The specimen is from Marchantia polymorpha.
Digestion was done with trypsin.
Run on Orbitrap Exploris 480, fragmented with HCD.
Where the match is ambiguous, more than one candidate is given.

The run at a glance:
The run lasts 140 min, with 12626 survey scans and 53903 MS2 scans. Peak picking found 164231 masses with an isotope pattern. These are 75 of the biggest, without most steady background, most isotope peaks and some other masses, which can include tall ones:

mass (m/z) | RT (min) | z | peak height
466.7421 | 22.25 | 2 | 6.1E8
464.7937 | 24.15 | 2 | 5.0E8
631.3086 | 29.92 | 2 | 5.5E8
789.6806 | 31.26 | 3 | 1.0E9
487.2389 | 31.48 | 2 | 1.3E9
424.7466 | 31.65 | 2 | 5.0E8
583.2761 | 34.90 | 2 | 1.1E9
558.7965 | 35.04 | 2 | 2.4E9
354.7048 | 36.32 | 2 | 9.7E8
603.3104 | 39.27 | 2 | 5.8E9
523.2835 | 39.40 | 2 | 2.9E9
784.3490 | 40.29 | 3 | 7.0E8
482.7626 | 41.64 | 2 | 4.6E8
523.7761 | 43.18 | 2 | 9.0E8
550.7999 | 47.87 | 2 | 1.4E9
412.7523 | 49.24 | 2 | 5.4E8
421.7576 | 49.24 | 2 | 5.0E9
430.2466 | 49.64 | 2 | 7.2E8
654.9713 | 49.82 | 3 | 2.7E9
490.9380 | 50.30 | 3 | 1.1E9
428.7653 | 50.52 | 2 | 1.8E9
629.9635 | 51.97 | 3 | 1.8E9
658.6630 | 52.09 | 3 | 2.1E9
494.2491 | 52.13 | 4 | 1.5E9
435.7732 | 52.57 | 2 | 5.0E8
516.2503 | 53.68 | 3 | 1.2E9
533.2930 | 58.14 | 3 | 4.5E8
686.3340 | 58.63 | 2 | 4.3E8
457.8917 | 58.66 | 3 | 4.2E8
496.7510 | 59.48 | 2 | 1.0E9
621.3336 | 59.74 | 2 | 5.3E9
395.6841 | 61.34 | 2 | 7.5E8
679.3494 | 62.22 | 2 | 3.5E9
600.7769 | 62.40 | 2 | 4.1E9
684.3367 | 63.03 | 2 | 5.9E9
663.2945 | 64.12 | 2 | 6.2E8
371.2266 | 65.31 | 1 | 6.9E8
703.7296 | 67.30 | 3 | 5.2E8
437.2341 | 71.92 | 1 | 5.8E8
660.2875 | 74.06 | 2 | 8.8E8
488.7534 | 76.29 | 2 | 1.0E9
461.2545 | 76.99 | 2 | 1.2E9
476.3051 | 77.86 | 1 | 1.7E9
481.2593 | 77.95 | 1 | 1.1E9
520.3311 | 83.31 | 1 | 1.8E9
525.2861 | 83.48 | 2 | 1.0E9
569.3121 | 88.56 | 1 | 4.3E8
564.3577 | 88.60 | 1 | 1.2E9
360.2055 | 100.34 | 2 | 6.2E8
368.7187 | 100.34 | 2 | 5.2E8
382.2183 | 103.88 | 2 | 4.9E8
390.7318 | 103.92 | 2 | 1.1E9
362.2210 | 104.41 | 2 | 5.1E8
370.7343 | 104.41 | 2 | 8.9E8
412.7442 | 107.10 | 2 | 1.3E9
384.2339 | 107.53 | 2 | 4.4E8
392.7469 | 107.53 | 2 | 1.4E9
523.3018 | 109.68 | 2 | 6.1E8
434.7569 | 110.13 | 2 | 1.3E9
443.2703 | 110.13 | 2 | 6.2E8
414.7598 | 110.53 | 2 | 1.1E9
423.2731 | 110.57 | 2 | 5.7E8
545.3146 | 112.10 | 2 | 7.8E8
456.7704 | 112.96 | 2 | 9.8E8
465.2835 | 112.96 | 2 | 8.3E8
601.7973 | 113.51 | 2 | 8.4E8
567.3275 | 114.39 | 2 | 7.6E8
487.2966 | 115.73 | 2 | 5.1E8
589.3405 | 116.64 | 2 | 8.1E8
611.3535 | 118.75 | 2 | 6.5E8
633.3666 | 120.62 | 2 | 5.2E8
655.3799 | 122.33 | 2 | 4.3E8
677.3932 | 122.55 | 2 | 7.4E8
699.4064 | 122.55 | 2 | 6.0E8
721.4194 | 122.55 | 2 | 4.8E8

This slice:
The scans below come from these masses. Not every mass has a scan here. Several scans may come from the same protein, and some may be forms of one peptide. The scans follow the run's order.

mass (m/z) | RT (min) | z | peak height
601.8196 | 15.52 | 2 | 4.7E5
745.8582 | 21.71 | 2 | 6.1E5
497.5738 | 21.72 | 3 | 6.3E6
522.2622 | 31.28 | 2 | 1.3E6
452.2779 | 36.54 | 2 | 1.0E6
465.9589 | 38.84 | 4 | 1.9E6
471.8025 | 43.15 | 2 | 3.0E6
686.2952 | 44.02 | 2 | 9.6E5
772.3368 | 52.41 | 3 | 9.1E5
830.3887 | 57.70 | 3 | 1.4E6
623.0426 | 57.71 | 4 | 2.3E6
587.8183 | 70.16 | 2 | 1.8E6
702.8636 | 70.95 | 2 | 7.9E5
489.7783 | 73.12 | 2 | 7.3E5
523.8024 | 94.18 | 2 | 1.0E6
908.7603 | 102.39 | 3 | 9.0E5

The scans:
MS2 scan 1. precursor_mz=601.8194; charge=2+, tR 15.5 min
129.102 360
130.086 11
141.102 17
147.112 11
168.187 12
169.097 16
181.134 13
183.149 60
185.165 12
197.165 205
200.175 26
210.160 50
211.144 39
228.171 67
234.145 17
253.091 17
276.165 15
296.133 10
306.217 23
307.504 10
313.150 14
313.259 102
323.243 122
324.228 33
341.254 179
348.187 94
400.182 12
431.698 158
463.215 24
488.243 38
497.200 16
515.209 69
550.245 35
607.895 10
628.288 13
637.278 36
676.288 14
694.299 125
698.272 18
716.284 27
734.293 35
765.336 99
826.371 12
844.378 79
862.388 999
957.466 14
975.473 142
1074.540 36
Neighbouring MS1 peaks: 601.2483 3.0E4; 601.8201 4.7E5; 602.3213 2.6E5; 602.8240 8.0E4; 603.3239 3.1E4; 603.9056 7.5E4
Sequences that fit: unknown

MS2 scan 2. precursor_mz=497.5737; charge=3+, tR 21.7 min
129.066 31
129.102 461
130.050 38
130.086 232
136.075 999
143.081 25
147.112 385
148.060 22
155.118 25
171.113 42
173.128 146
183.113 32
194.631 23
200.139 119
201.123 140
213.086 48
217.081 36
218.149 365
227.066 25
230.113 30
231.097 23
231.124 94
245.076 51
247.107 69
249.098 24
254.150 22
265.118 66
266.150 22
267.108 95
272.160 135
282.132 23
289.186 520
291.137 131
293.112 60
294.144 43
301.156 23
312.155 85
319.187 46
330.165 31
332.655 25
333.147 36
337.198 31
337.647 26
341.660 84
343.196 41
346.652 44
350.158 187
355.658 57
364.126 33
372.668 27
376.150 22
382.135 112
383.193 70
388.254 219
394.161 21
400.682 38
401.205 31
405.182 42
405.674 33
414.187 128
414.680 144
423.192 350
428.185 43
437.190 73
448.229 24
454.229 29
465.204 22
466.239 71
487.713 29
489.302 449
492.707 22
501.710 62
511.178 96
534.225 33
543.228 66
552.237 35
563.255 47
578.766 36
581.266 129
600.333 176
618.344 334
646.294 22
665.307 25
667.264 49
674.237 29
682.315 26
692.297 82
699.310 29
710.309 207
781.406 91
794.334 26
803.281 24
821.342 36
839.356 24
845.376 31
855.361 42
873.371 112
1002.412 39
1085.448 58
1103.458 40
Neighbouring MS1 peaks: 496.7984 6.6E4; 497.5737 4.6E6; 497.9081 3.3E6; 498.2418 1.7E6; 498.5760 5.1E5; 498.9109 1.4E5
Sequences that fit:
* AKHEDEYETVAAK, secure, 99%
Marked peaks:
136.075  immonium Y
289.186  y3
129.102  y1-H2O
489.302  y5
147.112  y1
218.149  y2
618.344  y6
130.086  y1-NH3
388.254  y4
710.309  b6
600.333  y6-H2O
201.123  y2-NH3
272.160  y3-NH3
291.137  b5++
581.266  b5
200.139  b2
382.135  internal-HED
873.371  b7
511.178  internal-HEDE
267.108  internal-HE
781.406  y7
312.155  internal-ETV-H2O
692.297  b6-H2O
437.190  b7++
466.239  b4
543.228  b9-H2O++
265.118  internal-EY-CO
501.710  b8++
293.112  internal-EY
1085.448  b9-H2O
355.658  b6++
245.076  internal-ED
213.086  internal-ET-H2O
563.255  b5-H2O
319.187  b3-H2O
346.652  b6-H2O++
428.185  b7-H2O++
855.361  b7-H2O
171.113  internal-VA
343.196  internal-TVAA
1103.458  b9
1002.412  b8
217.081  internal-ED-CO
552.237  b9++
364.126  internal-HED-H2O
183.113  b2-NH3
337.198  b3
845.376  a7
401.205  internal-ETVA
330.165  internal-ETV
682.315  a6
143.081  internal-AA
227.066  internal-ED-H2O
448.229  b4-H2O
249.098  internal-HE-H2O
194.631  y4++
231.097  internal-ET
282.132  b5-H2O++
376.150  internal-YET-H2O
646.294  y11++
492.707  b8-H2O++
394.161  internal-YET

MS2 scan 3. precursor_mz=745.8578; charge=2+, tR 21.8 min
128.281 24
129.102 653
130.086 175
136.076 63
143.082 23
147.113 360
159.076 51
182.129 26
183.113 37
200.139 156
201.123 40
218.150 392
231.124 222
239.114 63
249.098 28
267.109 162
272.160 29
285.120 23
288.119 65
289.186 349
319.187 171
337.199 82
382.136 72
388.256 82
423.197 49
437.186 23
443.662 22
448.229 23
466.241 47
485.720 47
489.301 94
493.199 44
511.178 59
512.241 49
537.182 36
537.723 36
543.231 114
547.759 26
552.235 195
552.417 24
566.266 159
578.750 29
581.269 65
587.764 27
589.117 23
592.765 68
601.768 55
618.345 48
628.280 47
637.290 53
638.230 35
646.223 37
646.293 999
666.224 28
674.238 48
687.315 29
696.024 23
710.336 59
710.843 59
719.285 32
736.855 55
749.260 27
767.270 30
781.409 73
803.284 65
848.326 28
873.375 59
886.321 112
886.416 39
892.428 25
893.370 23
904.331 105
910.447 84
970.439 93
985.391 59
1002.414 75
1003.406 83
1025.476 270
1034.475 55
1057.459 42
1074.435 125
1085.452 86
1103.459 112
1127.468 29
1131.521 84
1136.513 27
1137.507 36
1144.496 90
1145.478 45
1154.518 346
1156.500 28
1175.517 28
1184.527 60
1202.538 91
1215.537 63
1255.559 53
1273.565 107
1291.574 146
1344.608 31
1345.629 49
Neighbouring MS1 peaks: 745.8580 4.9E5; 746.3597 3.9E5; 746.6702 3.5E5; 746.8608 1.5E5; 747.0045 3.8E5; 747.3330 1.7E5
Same neutral mass as scan 2, at another charge and at about the same time. The peaks in common include that scan's y1, y2, y3, y4, y5, y6, y7 and y11++.
Sequences that fit:
* AKHEDEYETVAAK, secure, 99%
Marked peaks:
646.293  y11++
129.102  y1-H2O
218.150  y2
147.113  y1
289.186  y3
1154.518  y10
1025.476  y9
552.235  b9++
130.086  y1-NH3
319.187  b3-H2O
267.109  internal-HE
200.139  b2
1291.574  y11
543.231  b9-H2O++
1103.459  b9
1273.565  b11
489.301  y5
1202.538  b10
1085.452  b9-H2O
910.447  y8
388.256  y4
337.199  b3
1002.414  b8
781.409  y7
382.136  internal-HED
592.765  b10-H2O++
581.269  b5
136.076  immonium Y
239.114  internal-HE-CO
1184.527  b10-H2O
710.843  y12++ iso1
873.375  b7
511.178  internal-HEDE
710.336  y12++
985.391  b8-NH3
601.768  b10++
736.855  p-H2O++
637.290  b11++
1255.559  b11-H2O
618.345  y6
466.241  b4
628.280  b11-H2O++
493.199  b8-NH3++
201.123  y2-NH3
183.113  b2-NH3
1137.507  y10-NH3
537.182  internal-EDEY
1344.608  b12
272.160  y3-NH3
249.098  internal-HE-H2O
1136.513  y10-H2O
182.129  b2-H2O
892.428  y8-H2O
448.229  b4-H2O
437.186  b7++
143.082  internal-AA

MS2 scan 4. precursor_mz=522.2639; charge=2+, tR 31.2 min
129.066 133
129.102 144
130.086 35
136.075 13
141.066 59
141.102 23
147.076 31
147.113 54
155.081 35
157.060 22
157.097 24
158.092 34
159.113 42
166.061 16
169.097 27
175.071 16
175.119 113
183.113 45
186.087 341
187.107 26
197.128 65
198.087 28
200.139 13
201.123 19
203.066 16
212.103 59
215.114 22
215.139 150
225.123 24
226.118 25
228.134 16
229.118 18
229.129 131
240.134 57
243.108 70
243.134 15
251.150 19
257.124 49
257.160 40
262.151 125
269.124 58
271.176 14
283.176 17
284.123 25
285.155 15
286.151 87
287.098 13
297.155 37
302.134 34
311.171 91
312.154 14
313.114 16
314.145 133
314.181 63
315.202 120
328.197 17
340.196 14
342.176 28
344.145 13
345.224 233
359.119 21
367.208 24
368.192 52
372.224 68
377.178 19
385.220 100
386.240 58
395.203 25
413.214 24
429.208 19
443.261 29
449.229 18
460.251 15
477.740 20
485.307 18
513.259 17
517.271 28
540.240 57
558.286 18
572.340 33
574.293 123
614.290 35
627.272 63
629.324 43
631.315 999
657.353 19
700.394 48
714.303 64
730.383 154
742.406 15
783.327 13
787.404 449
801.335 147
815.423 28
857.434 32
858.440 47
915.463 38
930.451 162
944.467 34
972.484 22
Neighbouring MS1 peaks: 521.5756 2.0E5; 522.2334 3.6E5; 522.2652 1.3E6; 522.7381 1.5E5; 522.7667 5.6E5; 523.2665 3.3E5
Sequences that fit:
* AGGAGVGGGDGLR, secure, 99%
Marked peaks:
631.315  y7
787.404  y9
186.087  b3
345.224  y3
730.383  y8
129.102  internal-GV-CO
129.066  b2
314.145  b5
229.129  a4
574.293  y6
175.119  y1
385.220  a6
286.151  a5
243.108  internal-GGAG
257.124  b4
858.440  y10
915.463  y11
614.290  y7-NH3
158.092  a3
517.271  y5
395.203  b6-H2O
157.097  internal-GV
413.214  b6
972.484  y12
477.740  y12-H2O++
449.229  y11-H2O++
328.197  y3-NH3
513.259  p-H2O++
228.134  internal-AGV
460.251  y4
285.155  internal-GAGV
271.176  y2-NH3
287.098  internal-GGGD
Further peaks fit a co-eluting peptide: VSDIADAPQK/2 at m/z 522.27, with y1 147.113, b2 187.107, b3 302.134, y3 372.224, y4 443.261, y5 558.286, y6 629.324, y7 742.406, y8 857.434, y9 944.467

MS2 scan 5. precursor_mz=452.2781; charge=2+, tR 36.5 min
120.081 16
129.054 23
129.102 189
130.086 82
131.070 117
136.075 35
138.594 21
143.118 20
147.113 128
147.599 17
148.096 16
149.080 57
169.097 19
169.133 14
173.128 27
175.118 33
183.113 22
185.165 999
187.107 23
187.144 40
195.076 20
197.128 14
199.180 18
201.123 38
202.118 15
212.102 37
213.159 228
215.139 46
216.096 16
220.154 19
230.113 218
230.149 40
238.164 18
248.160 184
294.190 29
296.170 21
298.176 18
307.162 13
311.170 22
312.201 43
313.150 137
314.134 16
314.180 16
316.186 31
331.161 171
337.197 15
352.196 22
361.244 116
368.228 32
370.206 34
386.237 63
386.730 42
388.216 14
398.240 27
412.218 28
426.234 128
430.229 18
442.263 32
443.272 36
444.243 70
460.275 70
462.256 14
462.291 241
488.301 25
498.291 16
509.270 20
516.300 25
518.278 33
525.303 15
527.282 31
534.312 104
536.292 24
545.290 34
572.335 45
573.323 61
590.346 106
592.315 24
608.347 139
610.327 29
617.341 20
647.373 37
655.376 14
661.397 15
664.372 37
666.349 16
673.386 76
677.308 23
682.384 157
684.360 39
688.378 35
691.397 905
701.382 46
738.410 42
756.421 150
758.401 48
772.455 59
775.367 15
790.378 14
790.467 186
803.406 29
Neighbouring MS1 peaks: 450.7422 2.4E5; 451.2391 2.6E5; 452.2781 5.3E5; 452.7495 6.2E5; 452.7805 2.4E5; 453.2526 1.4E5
Sequences that fit:
* LVTQTLTK, secure, 99%
Marked peaks:
185.165  a2
691.397  y6
462.291  y4
213.159  b2
230.113  internal-TQ
129.102  y1-H2O
790.467  y7
248.160  y2
331.161  internal-TQT
313.150  internal-TQT-H2O
147.113  y1
361.244  y3
590.346  y5
130.086  y1-NH3
673.386  y6-H2O
444.243  internal-TQTL
573.323  y5-NH3
772.455  y7-H2O
215.139  internal-TL
572.335  y5-H2O
386.730  y7-H2O++
230.149  y2-H2O
187.144  internal-TL-CO
201.123  internal-VT
212.102  internal-TQ-H2O
443.272  p-H2O++
442.263  b4
316.186  internal-TLT
173.128  internal-VT-CO
183.113  internal-VT-H2O
298.176  internal-TLT-H2O
430.229  internal-VTQT
202.118  internal-TQ-CO
525.303  b5-H2O
337.197  y6-H2O++
197.128  internal-TL-H2O

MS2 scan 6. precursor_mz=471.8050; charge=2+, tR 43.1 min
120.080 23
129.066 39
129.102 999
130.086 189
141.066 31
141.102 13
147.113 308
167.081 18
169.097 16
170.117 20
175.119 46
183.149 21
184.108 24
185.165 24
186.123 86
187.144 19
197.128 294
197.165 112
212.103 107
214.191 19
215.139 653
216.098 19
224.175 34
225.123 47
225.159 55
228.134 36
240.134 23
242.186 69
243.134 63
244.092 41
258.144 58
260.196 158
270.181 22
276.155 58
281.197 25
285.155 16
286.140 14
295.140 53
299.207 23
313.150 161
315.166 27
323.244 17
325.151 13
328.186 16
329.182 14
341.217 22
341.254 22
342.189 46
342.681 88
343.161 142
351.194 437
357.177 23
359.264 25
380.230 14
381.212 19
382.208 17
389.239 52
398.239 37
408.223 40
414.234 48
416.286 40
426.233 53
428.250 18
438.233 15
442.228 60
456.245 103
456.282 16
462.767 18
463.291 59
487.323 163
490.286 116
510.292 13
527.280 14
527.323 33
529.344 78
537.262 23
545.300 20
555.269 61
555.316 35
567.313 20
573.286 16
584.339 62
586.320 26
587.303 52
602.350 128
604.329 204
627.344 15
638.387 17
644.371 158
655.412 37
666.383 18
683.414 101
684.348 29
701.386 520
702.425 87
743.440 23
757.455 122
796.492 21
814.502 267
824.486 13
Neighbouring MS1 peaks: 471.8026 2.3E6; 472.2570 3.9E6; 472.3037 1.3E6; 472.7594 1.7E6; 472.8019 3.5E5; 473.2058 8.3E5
Sequences that fit:
* KLVDAGVLK, probable, 90%
Marked peaks:
129.102  y1-H2O
147.113  y1
814.502  y8
130.086  y1-NH3
487.323  y5
260.196  y2
343.161  internal-VDAG
602.350  y6
683.414  b7
242.186  b2
584.339  b6
463.291  p-NH3++
225.159  b2-NH3
244.092  internal-DAG
416.286  y4
655.412  a7
228.134  internal-AGV
224.175  b2-H2O
527.323  b5
359.264  y3
341.254  b3
341.217  internal-AGVL
270.181  internal-GVL
796.492  b8
567.313  b6-NH3
214.191  a2
666.383  b7-NH3
323.244  b3-H2O
456.282  b4
328.186  internal-LVD
286.140  internal-VDA
510.292  b5-NH3

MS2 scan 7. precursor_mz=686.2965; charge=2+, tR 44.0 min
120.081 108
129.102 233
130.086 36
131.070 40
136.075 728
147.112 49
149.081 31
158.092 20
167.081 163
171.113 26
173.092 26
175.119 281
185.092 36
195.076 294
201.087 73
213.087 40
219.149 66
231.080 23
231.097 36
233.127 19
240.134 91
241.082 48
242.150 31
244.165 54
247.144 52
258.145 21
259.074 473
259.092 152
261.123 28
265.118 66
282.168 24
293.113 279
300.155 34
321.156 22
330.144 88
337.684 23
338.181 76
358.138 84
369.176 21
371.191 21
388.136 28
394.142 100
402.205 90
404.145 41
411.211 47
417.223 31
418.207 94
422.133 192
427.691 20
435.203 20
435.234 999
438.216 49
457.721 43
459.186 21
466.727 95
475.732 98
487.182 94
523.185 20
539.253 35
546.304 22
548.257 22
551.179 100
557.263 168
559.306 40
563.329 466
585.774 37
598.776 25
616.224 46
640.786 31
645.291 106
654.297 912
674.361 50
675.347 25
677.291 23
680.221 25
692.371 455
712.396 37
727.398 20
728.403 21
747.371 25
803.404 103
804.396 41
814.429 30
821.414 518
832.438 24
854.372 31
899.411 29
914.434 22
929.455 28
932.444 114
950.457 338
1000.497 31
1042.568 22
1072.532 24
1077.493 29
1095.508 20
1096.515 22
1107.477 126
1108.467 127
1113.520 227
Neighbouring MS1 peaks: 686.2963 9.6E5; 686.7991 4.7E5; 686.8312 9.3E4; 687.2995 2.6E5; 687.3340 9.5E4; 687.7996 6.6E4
Sequences that fit:
* [Gln->pyro-Glu]-QM[Oxidation]YEEEKPYR, secure, 99%
Marked peaks:
435.234  y3
654.297  p-CH4SO++
136.075  immonium Y
821.414  y6
259.074  b2
563.329  y4
692.371  y5
950.457  y7
195.076  b2-CH4SO
175.119  y1
293.113  internal-YE
1113.520  y8
422.133  b3
557.263  y8++
259.092  internal-EE
932.444  y7-H2O
803.404  y6-H2O
394.142  a3
551.179  b4
475.732  y7++
466.727  y7-H2O++
418.207  y3-NH3
487.182  b4-CH4SO
240.134  internal-EK-H2O
402.205  y6-H2O++
358.138  b3-CH4SO
338.181  y2
265.118  internal-YE-CO
674.361  y5-H2O
241.082  internal-EE-H2O
411.211  y6++
616.224  b5-CH4SO
231.097  internal-EE-CO
417.223  y3-H2O
388.136  internal-EEE
261.123  internal-PY
675.347  y5-NH3
680.221  b5
231.080  a2
337.684  y5-H2O++
677.291  p-H2O++
321.156  y2-NH3
546.304  y4-NH3
1096.515  y8-H2O iso1
548.257  y8-H2O++
258.145  internal-EK
1095.508  y8-H2O
158.092  y1-NH3
523.185  a4
233.127  internal-PY-CO

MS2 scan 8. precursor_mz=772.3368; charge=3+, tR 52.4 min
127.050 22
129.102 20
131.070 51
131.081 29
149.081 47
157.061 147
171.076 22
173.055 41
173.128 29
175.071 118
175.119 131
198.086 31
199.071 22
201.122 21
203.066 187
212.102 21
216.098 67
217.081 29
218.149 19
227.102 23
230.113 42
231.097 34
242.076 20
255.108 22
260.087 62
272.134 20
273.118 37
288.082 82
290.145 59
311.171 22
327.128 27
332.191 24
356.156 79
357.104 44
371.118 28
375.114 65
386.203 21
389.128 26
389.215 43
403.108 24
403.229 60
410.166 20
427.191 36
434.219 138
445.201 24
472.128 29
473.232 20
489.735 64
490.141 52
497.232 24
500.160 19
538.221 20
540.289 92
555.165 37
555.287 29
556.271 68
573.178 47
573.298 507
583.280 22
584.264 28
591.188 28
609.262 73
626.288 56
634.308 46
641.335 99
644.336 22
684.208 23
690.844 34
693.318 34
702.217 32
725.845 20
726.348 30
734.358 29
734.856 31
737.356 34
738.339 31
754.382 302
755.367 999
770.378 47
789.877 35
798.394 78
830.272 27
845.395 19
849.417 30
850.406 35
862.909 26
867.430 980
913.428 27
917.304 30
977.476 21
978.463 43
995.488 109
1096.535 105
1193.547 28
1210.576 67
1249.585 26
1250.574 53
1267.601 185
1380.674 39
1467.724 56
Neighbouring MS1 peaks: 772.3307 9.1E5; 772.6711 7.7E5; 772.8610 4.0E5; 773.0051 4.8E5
Sequences that fit:
* SDGDDTEGASLGNTQPETHLDR, secure, 99%
Marked peaks:
867.430  y7
203.066  b2
1267.601  y11
434.219  y7++
175.119  y1
175.071  a2
995.488  y8
1096.535  y9
641.335  y5
540.289  y4
288.082  internal-DGD
798.394  y15++
1210.576  y10
216.098  internal-NT
375.114  b4
489.735  y8-NH3++
260.087  b3
403.229  y3
290.145  y2
1467.724  y13
1250.574  y11-NH3
490.141  b5
770.378  y6
573.178  b6-H2O
634.308  y11++
357.104  b4-H2O
978.463  y8-NH3
230.113  internal-TQ
173.055  internal-DG
1380.674  y12
273.118  y2-NH3
789.877  y15-NH3++
850.406  y7-NH3
690.844  y12++
231.097  internal-TE
693.318  internal-PETHLD
702.217  b7-H2O
734.856  y13++ iso1
198.086  internal-NT-H2O
849.417  y7-H2O
917.304  b10-H2O
726.348  y13-NH3++ iso1
173.128  internal-SL-CO
734.358  y13++
217.081  internal-DT
472.128  b5-H2O
1193.547  y10-NH3
591.188  b6
830.272  b9-H2O
913.428  y17++
389.128  internal-GDDT
862.909  y16++
1249.585  y11-H2O
403.108  internal-DGDD
227.102  internal-PE
199.071  internal-DT-H2O
977.476  y8-H2O
201.122  internal-SL
212.102  internal-TQ-H2O
386.203  y3-NH3
272.134  y2-H2O
242.076  b3-H2O
725.845  y13-NH3++

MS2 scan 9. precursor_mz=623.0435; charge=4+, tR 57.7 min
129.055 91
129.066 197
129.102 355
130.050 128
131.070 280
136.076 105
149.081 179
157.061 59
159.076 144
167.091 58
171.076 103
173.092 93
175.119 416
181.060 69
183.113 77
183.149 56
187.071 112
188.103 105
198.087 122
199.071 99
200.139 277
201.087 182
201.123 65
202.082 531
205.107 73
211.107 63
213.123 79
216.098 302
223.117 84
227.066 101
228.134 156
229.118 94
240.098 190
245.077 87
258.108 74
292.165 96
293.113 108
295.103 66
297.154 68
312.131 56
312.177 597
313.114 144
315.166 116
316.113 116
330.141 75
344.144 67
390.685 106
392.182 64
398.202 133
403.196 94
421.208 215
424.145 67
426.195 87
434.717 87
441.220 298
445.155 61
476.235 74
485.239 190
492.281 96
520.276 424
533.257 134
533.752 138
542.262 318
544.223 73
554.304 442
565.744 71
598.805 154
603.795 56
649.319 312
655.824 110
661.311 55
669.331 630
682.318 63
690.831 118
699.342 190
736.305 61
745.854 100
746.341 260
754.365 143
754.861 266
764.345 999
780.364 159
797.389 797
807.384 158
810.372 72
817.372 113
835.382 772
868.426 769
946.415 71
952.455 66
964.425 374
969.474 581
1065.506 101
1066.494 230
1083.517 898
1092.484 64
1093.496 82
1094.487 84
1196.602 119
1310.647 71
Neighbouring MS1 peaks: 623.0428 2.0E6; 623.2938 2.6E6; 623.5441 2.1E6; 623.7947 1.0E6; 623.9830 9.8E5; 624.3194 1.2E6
Sequences that fit:
* KYEVEDAEQSNINTAQDLEHR, secure, 99%
Marked peaks:
764.345  b6
1083.517  y9
797.389  y6
835.382  b7
868.426  y7
669.331  y5
312.177  y2
969.474  y8
202.082  internal-SN
554.304  y4
520.276  b4
175.119  y1
964.425  b8
542.262  y9++
649.319  b5
216.098  internal-QS
441.220  y3
200.139  internal-NI-CO
754.861  y13-NH3++
746.341  b6-H2O
1066.494  y9-NH3
421.208  b3
699.342  y12++
240.098  internal-EQ-H2O
485.239  y8++
201.087  internal-AE
780.364  y6-NH3
807.384  a7
228.134  internal-NI
598.805  y10++
159.076  internal-DA-CO
754.365  y13-H2O++
533.752  y9-NH3++
533.257  y9-H2O++
198.087  internal-QS-H2O
1196.602  y10
690.831  y12-NH3++
315.166  internal-SNI
316.113  internal-EDA
817.372  b7-H2O
187.071  internal-DA
655.824  y11++
293.113  internal-YE
390.685  y6-NH3++
136.076  immonium Y
188.103  internal-QS-CO
227.066  internal-ED-H2O
1065.506  y9-H2O
292.165  b2
492.281  a4
229.118  internal-EV
403.196  b3-H2O
173.092  internal-TA
245.077  internal-ED
434.717  y7++
1093.496  b9 iso1
330.141  internal-QSN
258.108  internal-EQ
476.235  y8-H2O++
946.415  b8-H2O
1310.647  y11
297.154  internal-SNI-H2O
344.144  internal-VED
952.455  y8-NH3
201.123  internal-EV-CO
392.182  internal-YEV
1092.484  b9
211.107  b3++
445.155  internal-EDAE
312.131  internal-QSN-H2O

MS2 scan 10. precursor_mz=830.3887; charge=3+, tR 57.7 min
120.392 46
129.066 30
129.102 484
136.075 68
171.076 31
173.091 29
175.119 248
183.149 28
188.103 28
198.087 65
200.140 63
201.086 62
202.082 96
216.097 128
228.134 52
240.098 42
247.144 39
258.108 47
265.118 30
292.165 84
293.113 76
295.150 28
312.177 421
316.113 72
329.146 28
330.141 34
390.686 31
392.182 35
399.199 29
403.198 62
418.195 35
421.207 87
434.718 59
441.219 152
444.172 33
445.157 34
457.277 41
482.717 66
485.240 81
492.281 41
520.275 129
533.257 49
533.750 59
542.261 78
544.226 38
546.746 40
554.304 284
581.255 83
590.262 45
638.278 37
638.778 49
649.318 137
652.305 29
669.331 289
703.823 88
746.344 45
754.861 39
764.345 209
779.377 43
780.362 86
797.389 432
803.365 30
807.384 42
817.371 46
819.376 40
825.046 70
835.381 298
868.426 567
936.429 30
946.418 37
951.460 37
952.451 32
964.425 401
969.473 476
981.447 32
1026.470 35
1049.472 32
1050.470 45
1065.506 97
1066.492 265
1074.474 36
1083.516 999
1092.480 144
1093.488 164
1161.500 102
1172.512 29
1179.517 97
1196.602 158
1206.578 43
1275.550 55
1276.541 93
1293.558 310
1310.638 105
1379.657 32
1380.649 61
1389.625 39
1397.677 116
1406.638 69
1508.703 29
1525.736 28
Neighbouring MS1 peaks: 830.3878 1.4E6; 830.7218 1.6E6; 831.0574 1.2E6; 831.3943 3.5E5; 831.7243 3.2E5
The same neutral mass as scan 9, at another charge and at about the same time. Recurring here: that scan's y7, y7++, y8, y8++, y9, y9++, y10 and y11.
Sequences that fit:
* KYEVEDAEQSNINTAQDLEHR, secure, 99%
Marked peaks:
1083.516  y9
868.426  y7
969.473  y8
797.389  y6
312.177  y2
964.425  b8
1293.558  b11
835.381  b7
669.331  y5
554.304  y4
1066.492  y9-NH3
175.119  y1
764.345  b6
1093.488  b9 iso1
1196.602  y10
441.219  y3
1092.480  b9
649.318  b5
520.275  b4
216.097  internal-QS
1397.677  y12
1310.638  y11
1161.500  b10-H2O
1179.517  b10
1065.506  y9-H2O
202.082  internal-SN
1276.541  b11-NH3
703.823  b12++
421.207  b3
780.362  y6-NH3
292.165  b2
581.255  b10-H2O++
485.240  y8++
542.261  y9++
293.113  internal-YE
316.113  internal-EDA
1406.638  b12
136.075  immonium Y
482.717  b8++
198.087  internal-QS-H2O
200.140  internal-NI-CO
403.198  b3-H2O
201.086  internal-AE
1380.649  y12-NH3
533.750  y9-NH3++
434.718  y7++
1275.550  b11-H2O
228.134  internal-NI
638.778  b11-H2O++ iso1
533.257  y9-H2O++
258.108  internal-EQ
817.371  b7-H2O
590.262  b10++
779.377  y6-H2O
240.098  internal-EQ-H2O
807.384  a7
492.281  a4
546.746  b9++
819.376  y14-NH3++
754.861  y13-NH3++
1389.625  b12-NH3
946.418  b8-H2O
638.278  b11-H2O++
951.460  y8-H2O
1074.474  b9-H2O
418.195  b7++
392.182  internal-YEV
1026.470  y18-NH3++
330.141  internal-QSN
445.157  internal-EDAE
444.172  internal-DAEQ
1379.657  y12-H2O
952.451  y8-NH3
390.686  y6-NH3++
936.429  a8
265.118  internal-YE-CO
652.305  y5-NH3
1172.512  y20-NH3++
1508.703  y13-NH3
173.091  internal-TA
399.199  y6++
295.150  y2-NH3
1525.736  y13
188.103  internal-QS-CO
329.146  internal-AEQ

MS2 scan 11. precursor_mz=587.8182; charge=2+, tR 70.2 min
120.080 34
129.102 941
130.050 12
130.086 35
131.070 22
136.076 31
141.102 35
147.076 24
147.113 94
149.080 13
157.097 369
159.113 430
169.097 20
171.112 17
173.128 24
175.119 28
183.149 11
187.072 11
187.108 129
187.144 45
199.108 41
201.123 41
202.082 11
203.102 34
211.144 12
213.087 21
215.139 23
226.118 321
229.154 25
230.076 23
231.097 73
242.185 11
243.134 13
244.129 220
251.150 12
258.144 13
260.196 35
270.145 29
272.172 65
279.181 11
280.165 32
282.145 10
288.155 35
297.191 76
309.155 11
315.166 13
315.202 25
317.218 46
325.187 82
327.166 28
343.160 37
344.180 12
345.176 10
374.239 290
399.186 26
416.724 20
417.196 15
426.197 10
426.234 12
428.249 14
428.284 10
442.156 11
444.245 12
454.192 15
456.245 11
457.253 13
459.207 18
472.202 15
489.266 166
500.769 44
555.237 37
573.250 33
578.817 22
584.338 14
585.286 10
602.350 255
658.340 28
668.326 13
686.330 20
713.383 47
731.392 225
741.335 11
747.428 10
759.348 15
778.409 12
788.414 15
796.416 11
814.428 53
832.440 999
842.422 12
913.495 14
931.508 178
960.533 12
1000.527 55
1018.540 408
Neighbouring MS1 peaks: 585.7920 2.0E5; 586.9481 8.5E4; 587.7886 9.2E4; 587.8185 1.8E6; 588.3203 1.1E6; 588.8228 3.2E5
Sequences that fit:
* GVSVTELDGGLK, secure, 99%
Marked peaks:
832.440  y8
129.102  a2
159.113  internal-VS-CO
1018.540  y10
157.097  b2
226.118  b3-H2O
374.239  y4
602.350  y6
731.392  y7
244.129  b3
931.508  y9
489.266  y5
187.108  internal-VS
147.113  y1
325.187  b4-H2O
231.097  internal-TE
1000.527  y10-H2O
814.428  y8-H2O
713.383  y7-H2O
317.218  y3
500.769  y10-H2O++
201.123  internal-VT
343.160  internal-LDGG
130.086  y1-NH3
288.155  internal-SVT
260.196  y2
203.102  internal-TE-CO
270.145  internal-SVT-H2O
173.128  internal-VT-CO
230.076  internal-DGG
215.139  internal-EL-CO
578.817  p-H2O++
213.087  internal-TE-H2O
416.724  y8++
169.097  internal-VS-H2O
459.207  internal-TELD
171.112  internal-GL
417.196  internal-SVTE
584.338  y6-H2O
913.495  y9-H2O
243.134  internal-EL
457.253  y9-H2O++
344.180  internal-TEL
426.234  b5-H2O
444.245  b5
242.185  y2-H2O

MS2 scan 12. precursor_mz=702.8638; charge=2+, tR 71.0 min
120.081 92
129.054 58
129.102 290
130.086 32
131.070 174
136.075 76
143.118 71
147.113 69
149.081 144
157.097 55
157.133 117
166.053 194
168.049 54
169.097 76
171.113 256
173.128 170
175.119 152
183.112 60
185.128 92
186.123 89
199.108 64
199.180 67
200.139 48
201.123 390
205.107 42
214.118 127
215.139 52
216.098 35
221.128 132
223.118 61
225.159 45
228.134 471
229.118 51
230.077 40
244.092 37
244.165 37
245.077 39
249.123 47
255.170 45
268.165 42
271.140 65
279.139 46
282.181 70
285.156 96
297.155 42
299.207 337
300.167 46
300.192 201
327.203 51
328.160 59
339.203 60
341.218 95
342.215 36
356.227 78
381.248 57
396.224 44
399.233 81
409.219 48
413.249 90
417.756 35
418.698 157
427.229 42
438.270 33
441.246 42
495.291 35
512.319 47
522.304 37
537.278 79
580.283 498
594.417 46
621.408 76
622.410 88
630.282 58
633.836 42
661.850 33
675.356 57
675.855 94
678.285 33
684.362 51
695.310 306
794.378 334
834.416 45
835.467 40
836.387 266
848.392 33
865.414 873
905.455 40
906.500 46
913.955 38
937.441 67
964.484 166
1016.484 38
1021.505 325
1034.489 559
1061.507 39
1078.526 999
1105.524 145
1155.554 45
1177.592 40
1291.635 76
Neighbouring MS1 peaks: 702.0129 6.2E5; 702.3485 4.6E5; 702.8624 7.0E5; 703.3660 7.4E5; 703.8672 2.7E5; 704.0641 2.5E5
Sequences that fit:
* LGGVGGVAVDGNSFR, secure, 99%
Marked peaks:
1078.526  y11
865.414  y8
580.283  y5
228.134  b3
299.207  a4
794.378  y7
1021.505  y10
695.310  y6
129.102  internal-GV-CO
171.113  b2
964.484  y9
175.119  y1
214.118  internal-GGV
285.156  internal-GGVA
120.081  immonium F
413.249  a6
1291.635  y14
143.118  a2
271.140  internal-GGVG
157.097  internal-GV
327.203  b4
409.219  y3
200.139  a3
441.246  b6
1177.592  y12
1061.507  y11-NH3
522.304  b7-H2O
678.285  y6-NH3
848.392  y8-NH3

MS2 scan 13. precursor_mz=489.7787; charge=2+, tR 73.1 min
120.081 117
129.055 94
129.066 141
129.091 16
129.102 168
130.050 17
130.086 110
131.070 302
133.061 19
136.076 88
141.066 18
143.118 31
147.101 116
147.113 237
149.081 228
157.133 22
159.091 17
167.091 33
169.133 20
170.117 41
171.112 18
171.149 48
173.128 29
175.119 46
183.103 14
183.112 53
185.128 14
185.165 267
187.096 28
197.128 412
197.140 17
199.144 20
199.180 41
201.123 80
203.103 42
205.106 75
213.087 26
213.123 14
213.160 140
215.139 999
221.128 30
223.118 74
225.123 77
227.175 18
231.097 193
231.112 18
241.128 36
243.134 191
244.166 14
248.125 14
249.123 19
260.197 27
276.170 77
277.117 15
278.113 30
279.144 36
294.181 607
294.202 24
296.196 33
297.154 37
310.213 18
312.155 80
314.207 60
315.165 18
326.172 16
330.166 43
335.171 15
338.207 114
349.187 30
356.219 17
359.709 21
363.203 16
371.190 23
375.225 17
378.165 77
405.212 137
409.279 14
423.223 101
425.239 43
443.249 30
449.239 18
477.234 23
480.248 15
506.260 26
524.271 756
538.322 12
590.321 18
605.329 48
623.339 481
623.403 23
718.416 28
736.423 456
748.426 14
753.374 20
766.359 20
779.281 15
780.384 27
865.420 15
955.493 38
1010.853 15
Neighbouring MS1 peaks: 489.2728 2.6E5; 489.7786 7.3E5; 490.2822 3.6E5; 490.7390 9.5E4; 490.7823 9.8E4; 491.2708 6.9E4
Sequences that fit:
* EILVTEFK, secure, 99%
Marked peaks:
215.139  a2
524.271  y4
294.181  y2
623.339  y5
736.423  y6
185.165  internal-LV-CO
147.113  y1
231.097  internal-TE
243.134  b2
129.102  y1-H2O
213.160  internal-LV
405.212  y3-H2O
120.081  immonium F
338.207  b3-H2O
130.086  y1-NH3
423.223  y3
312.155  internal-VTE-H2O
201.123  internal-VT
225.123  b2-H2O
276.170  y2-H2O
378.165  internal-TEF
314.207  internal-LVT
183.112  internal-VT-H2O
605.329  y5-H2O
330.166  internal-VTE
203.103  internal-TE-CO
199.180  internal-IL-CO
296.196  internal-LVT-H2O
443.249  internal-LVTE
173.128  internal-VT-CO
718.416  y6-H2O
213.087  internal-TE-H2O
506.260  y4-H2O
477.234  internal-VTEF
359.709  y6-H2O++
249.123  internal-EF-CO
227.175  internal-IL
356.219  b3
277.117  internal-EF
538.322  b5-H2O

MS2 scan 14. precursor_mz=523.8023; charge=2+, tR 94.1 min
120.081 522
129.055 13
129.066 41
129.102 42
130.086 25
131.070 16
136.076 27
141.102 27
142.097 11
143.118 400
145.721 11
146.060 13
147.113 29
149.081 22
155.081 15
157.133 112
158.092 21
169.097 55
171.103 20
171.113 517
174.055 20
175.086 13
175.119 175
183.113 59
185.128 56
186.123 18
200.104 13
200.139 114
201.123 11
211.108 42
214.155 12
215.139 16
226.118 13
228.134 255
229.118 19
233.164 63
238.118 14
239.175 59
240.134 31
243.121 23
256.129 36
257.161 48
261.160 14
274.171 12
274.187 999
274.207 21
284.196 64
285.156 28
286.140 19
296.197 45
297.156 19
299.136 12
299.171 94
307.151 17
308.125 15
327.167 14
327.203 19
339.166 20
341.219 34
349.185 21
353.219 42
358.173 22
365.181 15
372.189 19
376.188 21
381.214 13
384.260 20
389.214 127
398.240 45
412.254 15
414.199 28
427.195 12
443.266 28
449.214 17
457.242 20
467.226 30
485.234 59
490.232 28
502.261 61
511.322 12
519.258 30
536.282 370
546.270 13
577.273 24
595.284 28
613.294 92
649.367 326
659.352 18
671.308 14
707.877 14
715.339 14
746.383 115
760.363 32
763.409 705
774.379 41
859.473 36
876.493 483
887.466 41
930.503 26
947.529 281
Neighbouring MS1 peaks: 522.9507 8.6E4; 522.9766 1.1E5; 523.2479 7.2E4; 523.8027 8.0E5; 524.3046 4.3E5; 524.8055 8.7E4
Sequences that fit:
* VALNIFDVR, secure, 99%
Marked peaks:
274.187  y2
763.409  y6
120.081  immonium F
171.113  b2
876.493  y7
143.118  a2
536.282  y4
649.367  y5
947.529  y8
228.134  internal-LN
175.119  y1
389.214  y3
746.383  y6-NH3
200.139  internal-LN-CO
157.133  internal-AL-CO
299.171  internal-ALN
284.196  b3
233.164  internal-IF-CO
185.128  internal-AL
257.161  y2-NH3
398.240  b4
859.473  y7-NH3
341.219  internal-LNI
519.258  y4-NH3
490.232  internal-NIFD
930.503  y8-NH3
158.092  y1-NH3
376.188  internal-IFD
372.189  y3-NH3
412.254  internal-ALNI
261.160  internal-IF
381.214  b4-NH3
511.322  b5

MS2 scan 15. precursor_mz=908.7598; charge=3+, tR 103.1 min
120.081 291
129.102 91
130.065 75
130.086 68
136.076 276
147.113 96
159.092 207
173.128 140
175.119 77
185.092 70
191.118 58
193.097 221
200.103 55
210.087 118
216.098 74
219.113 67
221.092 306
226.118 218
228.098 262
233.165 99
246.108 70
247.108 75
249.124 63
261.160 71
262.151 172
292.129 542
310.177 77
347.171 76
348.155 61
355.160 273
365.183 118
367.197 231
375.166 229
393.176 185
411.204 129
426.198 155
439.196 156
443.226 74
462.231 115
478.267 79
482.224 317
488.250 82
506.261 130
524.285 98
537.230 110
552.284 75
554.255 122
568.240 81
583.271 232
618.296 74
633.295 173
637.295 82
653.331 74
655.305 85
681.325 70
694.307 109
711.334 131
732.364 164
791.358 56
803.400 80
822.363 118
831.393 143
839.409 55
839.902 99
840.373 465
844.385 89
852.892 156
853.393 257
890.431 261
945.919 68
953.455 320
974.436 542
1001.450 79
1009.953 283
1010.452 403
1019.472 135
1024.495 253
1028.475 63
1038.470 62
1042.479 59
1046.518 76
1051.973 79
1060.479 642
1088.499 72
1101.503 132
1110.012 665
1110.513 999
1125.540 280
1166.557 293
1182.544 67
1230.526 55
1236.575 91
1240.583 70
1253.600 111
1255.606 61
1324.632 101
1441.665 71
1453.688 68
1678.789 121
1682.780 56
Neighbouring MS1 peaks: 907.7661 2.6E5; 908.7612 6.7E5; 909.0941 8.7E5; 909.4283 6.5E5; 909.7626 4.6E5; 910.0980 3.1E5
Sequences that fit:
* GYAFIEYTTPQEAQTAIEQTN[Deamidated]GYK, secure, 99%
Marked peaks:
292.129  b3
840.373  y7
953.455  y8
482.224  y4
221.092  b2
120.081  immonium F
1125.540  y10
136.076  immonium Y
355.160  internal-PQE
890.431  y16++
1024.495  y9
583.271  y5
367.197  y3
193.097  a2
439.196  b4
426.198  internal-PQEA
831.393  y15-NH3++
711.334  y6
411.204  a4
554.255  internal-PQEAQ
1678.789  y15
822.363  y7-H2O
1253.600  y11
694.307  y6-NH3
1324.632  y12
839.902  y15++
524.285  a5
147.113  y1
129.102  y1-H2O
1236.575  y11-NH3
844.385  b7
655.305  internal-PQEAQT
310.177  y2
552.284  b5
653.331  a6
618.296  y11-H2O++
681.325  b6
130.086  y1-NH3
1453.688  y13
1028.475  b9-H2O
1682.780  b15-H2O

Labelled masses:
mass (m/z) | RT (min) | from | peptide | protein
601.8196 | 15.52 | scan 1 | no label | -
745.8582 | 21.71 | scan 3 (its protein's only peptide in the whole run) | AKHEDEYETVAAK | Urea-proton symporter DUR3 (A0AAF6AX03) (rests on one peptide)
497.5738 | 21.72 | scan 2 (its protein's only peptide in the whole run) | AKHEDEYETVAAK | Urea-proton symporter DUR3 (A0AAF6AX03) (rests on one peptide)
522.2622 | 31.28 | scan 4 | AGGAGVGGGDGLR | AAA+ ATPase domain-containing protein (A0A176VCD4)
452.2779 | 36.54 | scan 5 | LVTQTLTK | PUM-HD domain-containing protein (A0AAF6BV46)
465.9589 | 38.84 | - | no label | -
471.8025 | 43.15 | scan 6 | KLVDAGVLK | PUM-HD domain-containing protein (A0AAF6BV46)
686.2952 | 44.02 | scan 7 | [Gln->pyro-Glu]-QM[Oxidation]YEEEKPYR | Eukaryotic translation initiation factor 3 subunit B (A0A176W7B0)
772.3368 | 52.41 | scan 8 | SDGDDTEGASLGNTQPETHLDR | PUM-HD domain-containing protein (A0AAF6BV46)
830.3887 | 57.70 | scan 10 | KYEVEDAEQSNINTAQDLEHR | Eukaryotic translation initiation factor 3 subunit B (A0A176W7B0)
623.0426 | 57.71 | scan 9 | KYEVEDAEQSNINTAQDLEHR | Eukaryotic translation initiation factor 3 subunit B (A0A176W7B0)
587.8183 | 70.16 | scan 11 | GVSVTELDGGLK | PUM-HD domain-containing protein (A0AAF6BV46)
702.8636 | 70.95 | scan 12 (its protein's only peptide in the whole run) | LGGVGGVAVDGNSFR | Transcriptional corepressor LEUNIG (A0AAF6AQC0) (rests on one peptide)
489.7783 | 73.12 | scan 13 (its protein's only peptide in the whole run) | EILVTEFK | Patatin (A0A176WD98) (rests on one peptide)
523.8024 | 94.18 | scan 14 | VALNIFDVR | Eukaryotic translation initiation factor 3 subunit B (A0A176W7B0)
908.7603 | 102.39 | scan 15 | GYAFIEYTTPQEAQTAIEQTN[Deamidated]GYK | Eukaryotic translation initiation factor 3 subunit B (A0A176W7B0)

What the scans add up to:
- Scans 5, 6, 8 and 11: 4 peptides of PUM-HD domain-containing protein (Mp_7g01710, A0AAF6BV46). These scans cover residues 111-132, 176-183, 302-313 and 715-723 of its 729 residues.
- Scans 7, 9, 10, 14 and 15: 4 peptides of Eukaryotic translation initiation factor 3 subunit B (AXG93_2646s1190, A0A176W7B0). These scans cover residues 120-143, 295-303, 654-674 and 690-699 of its 740 residues.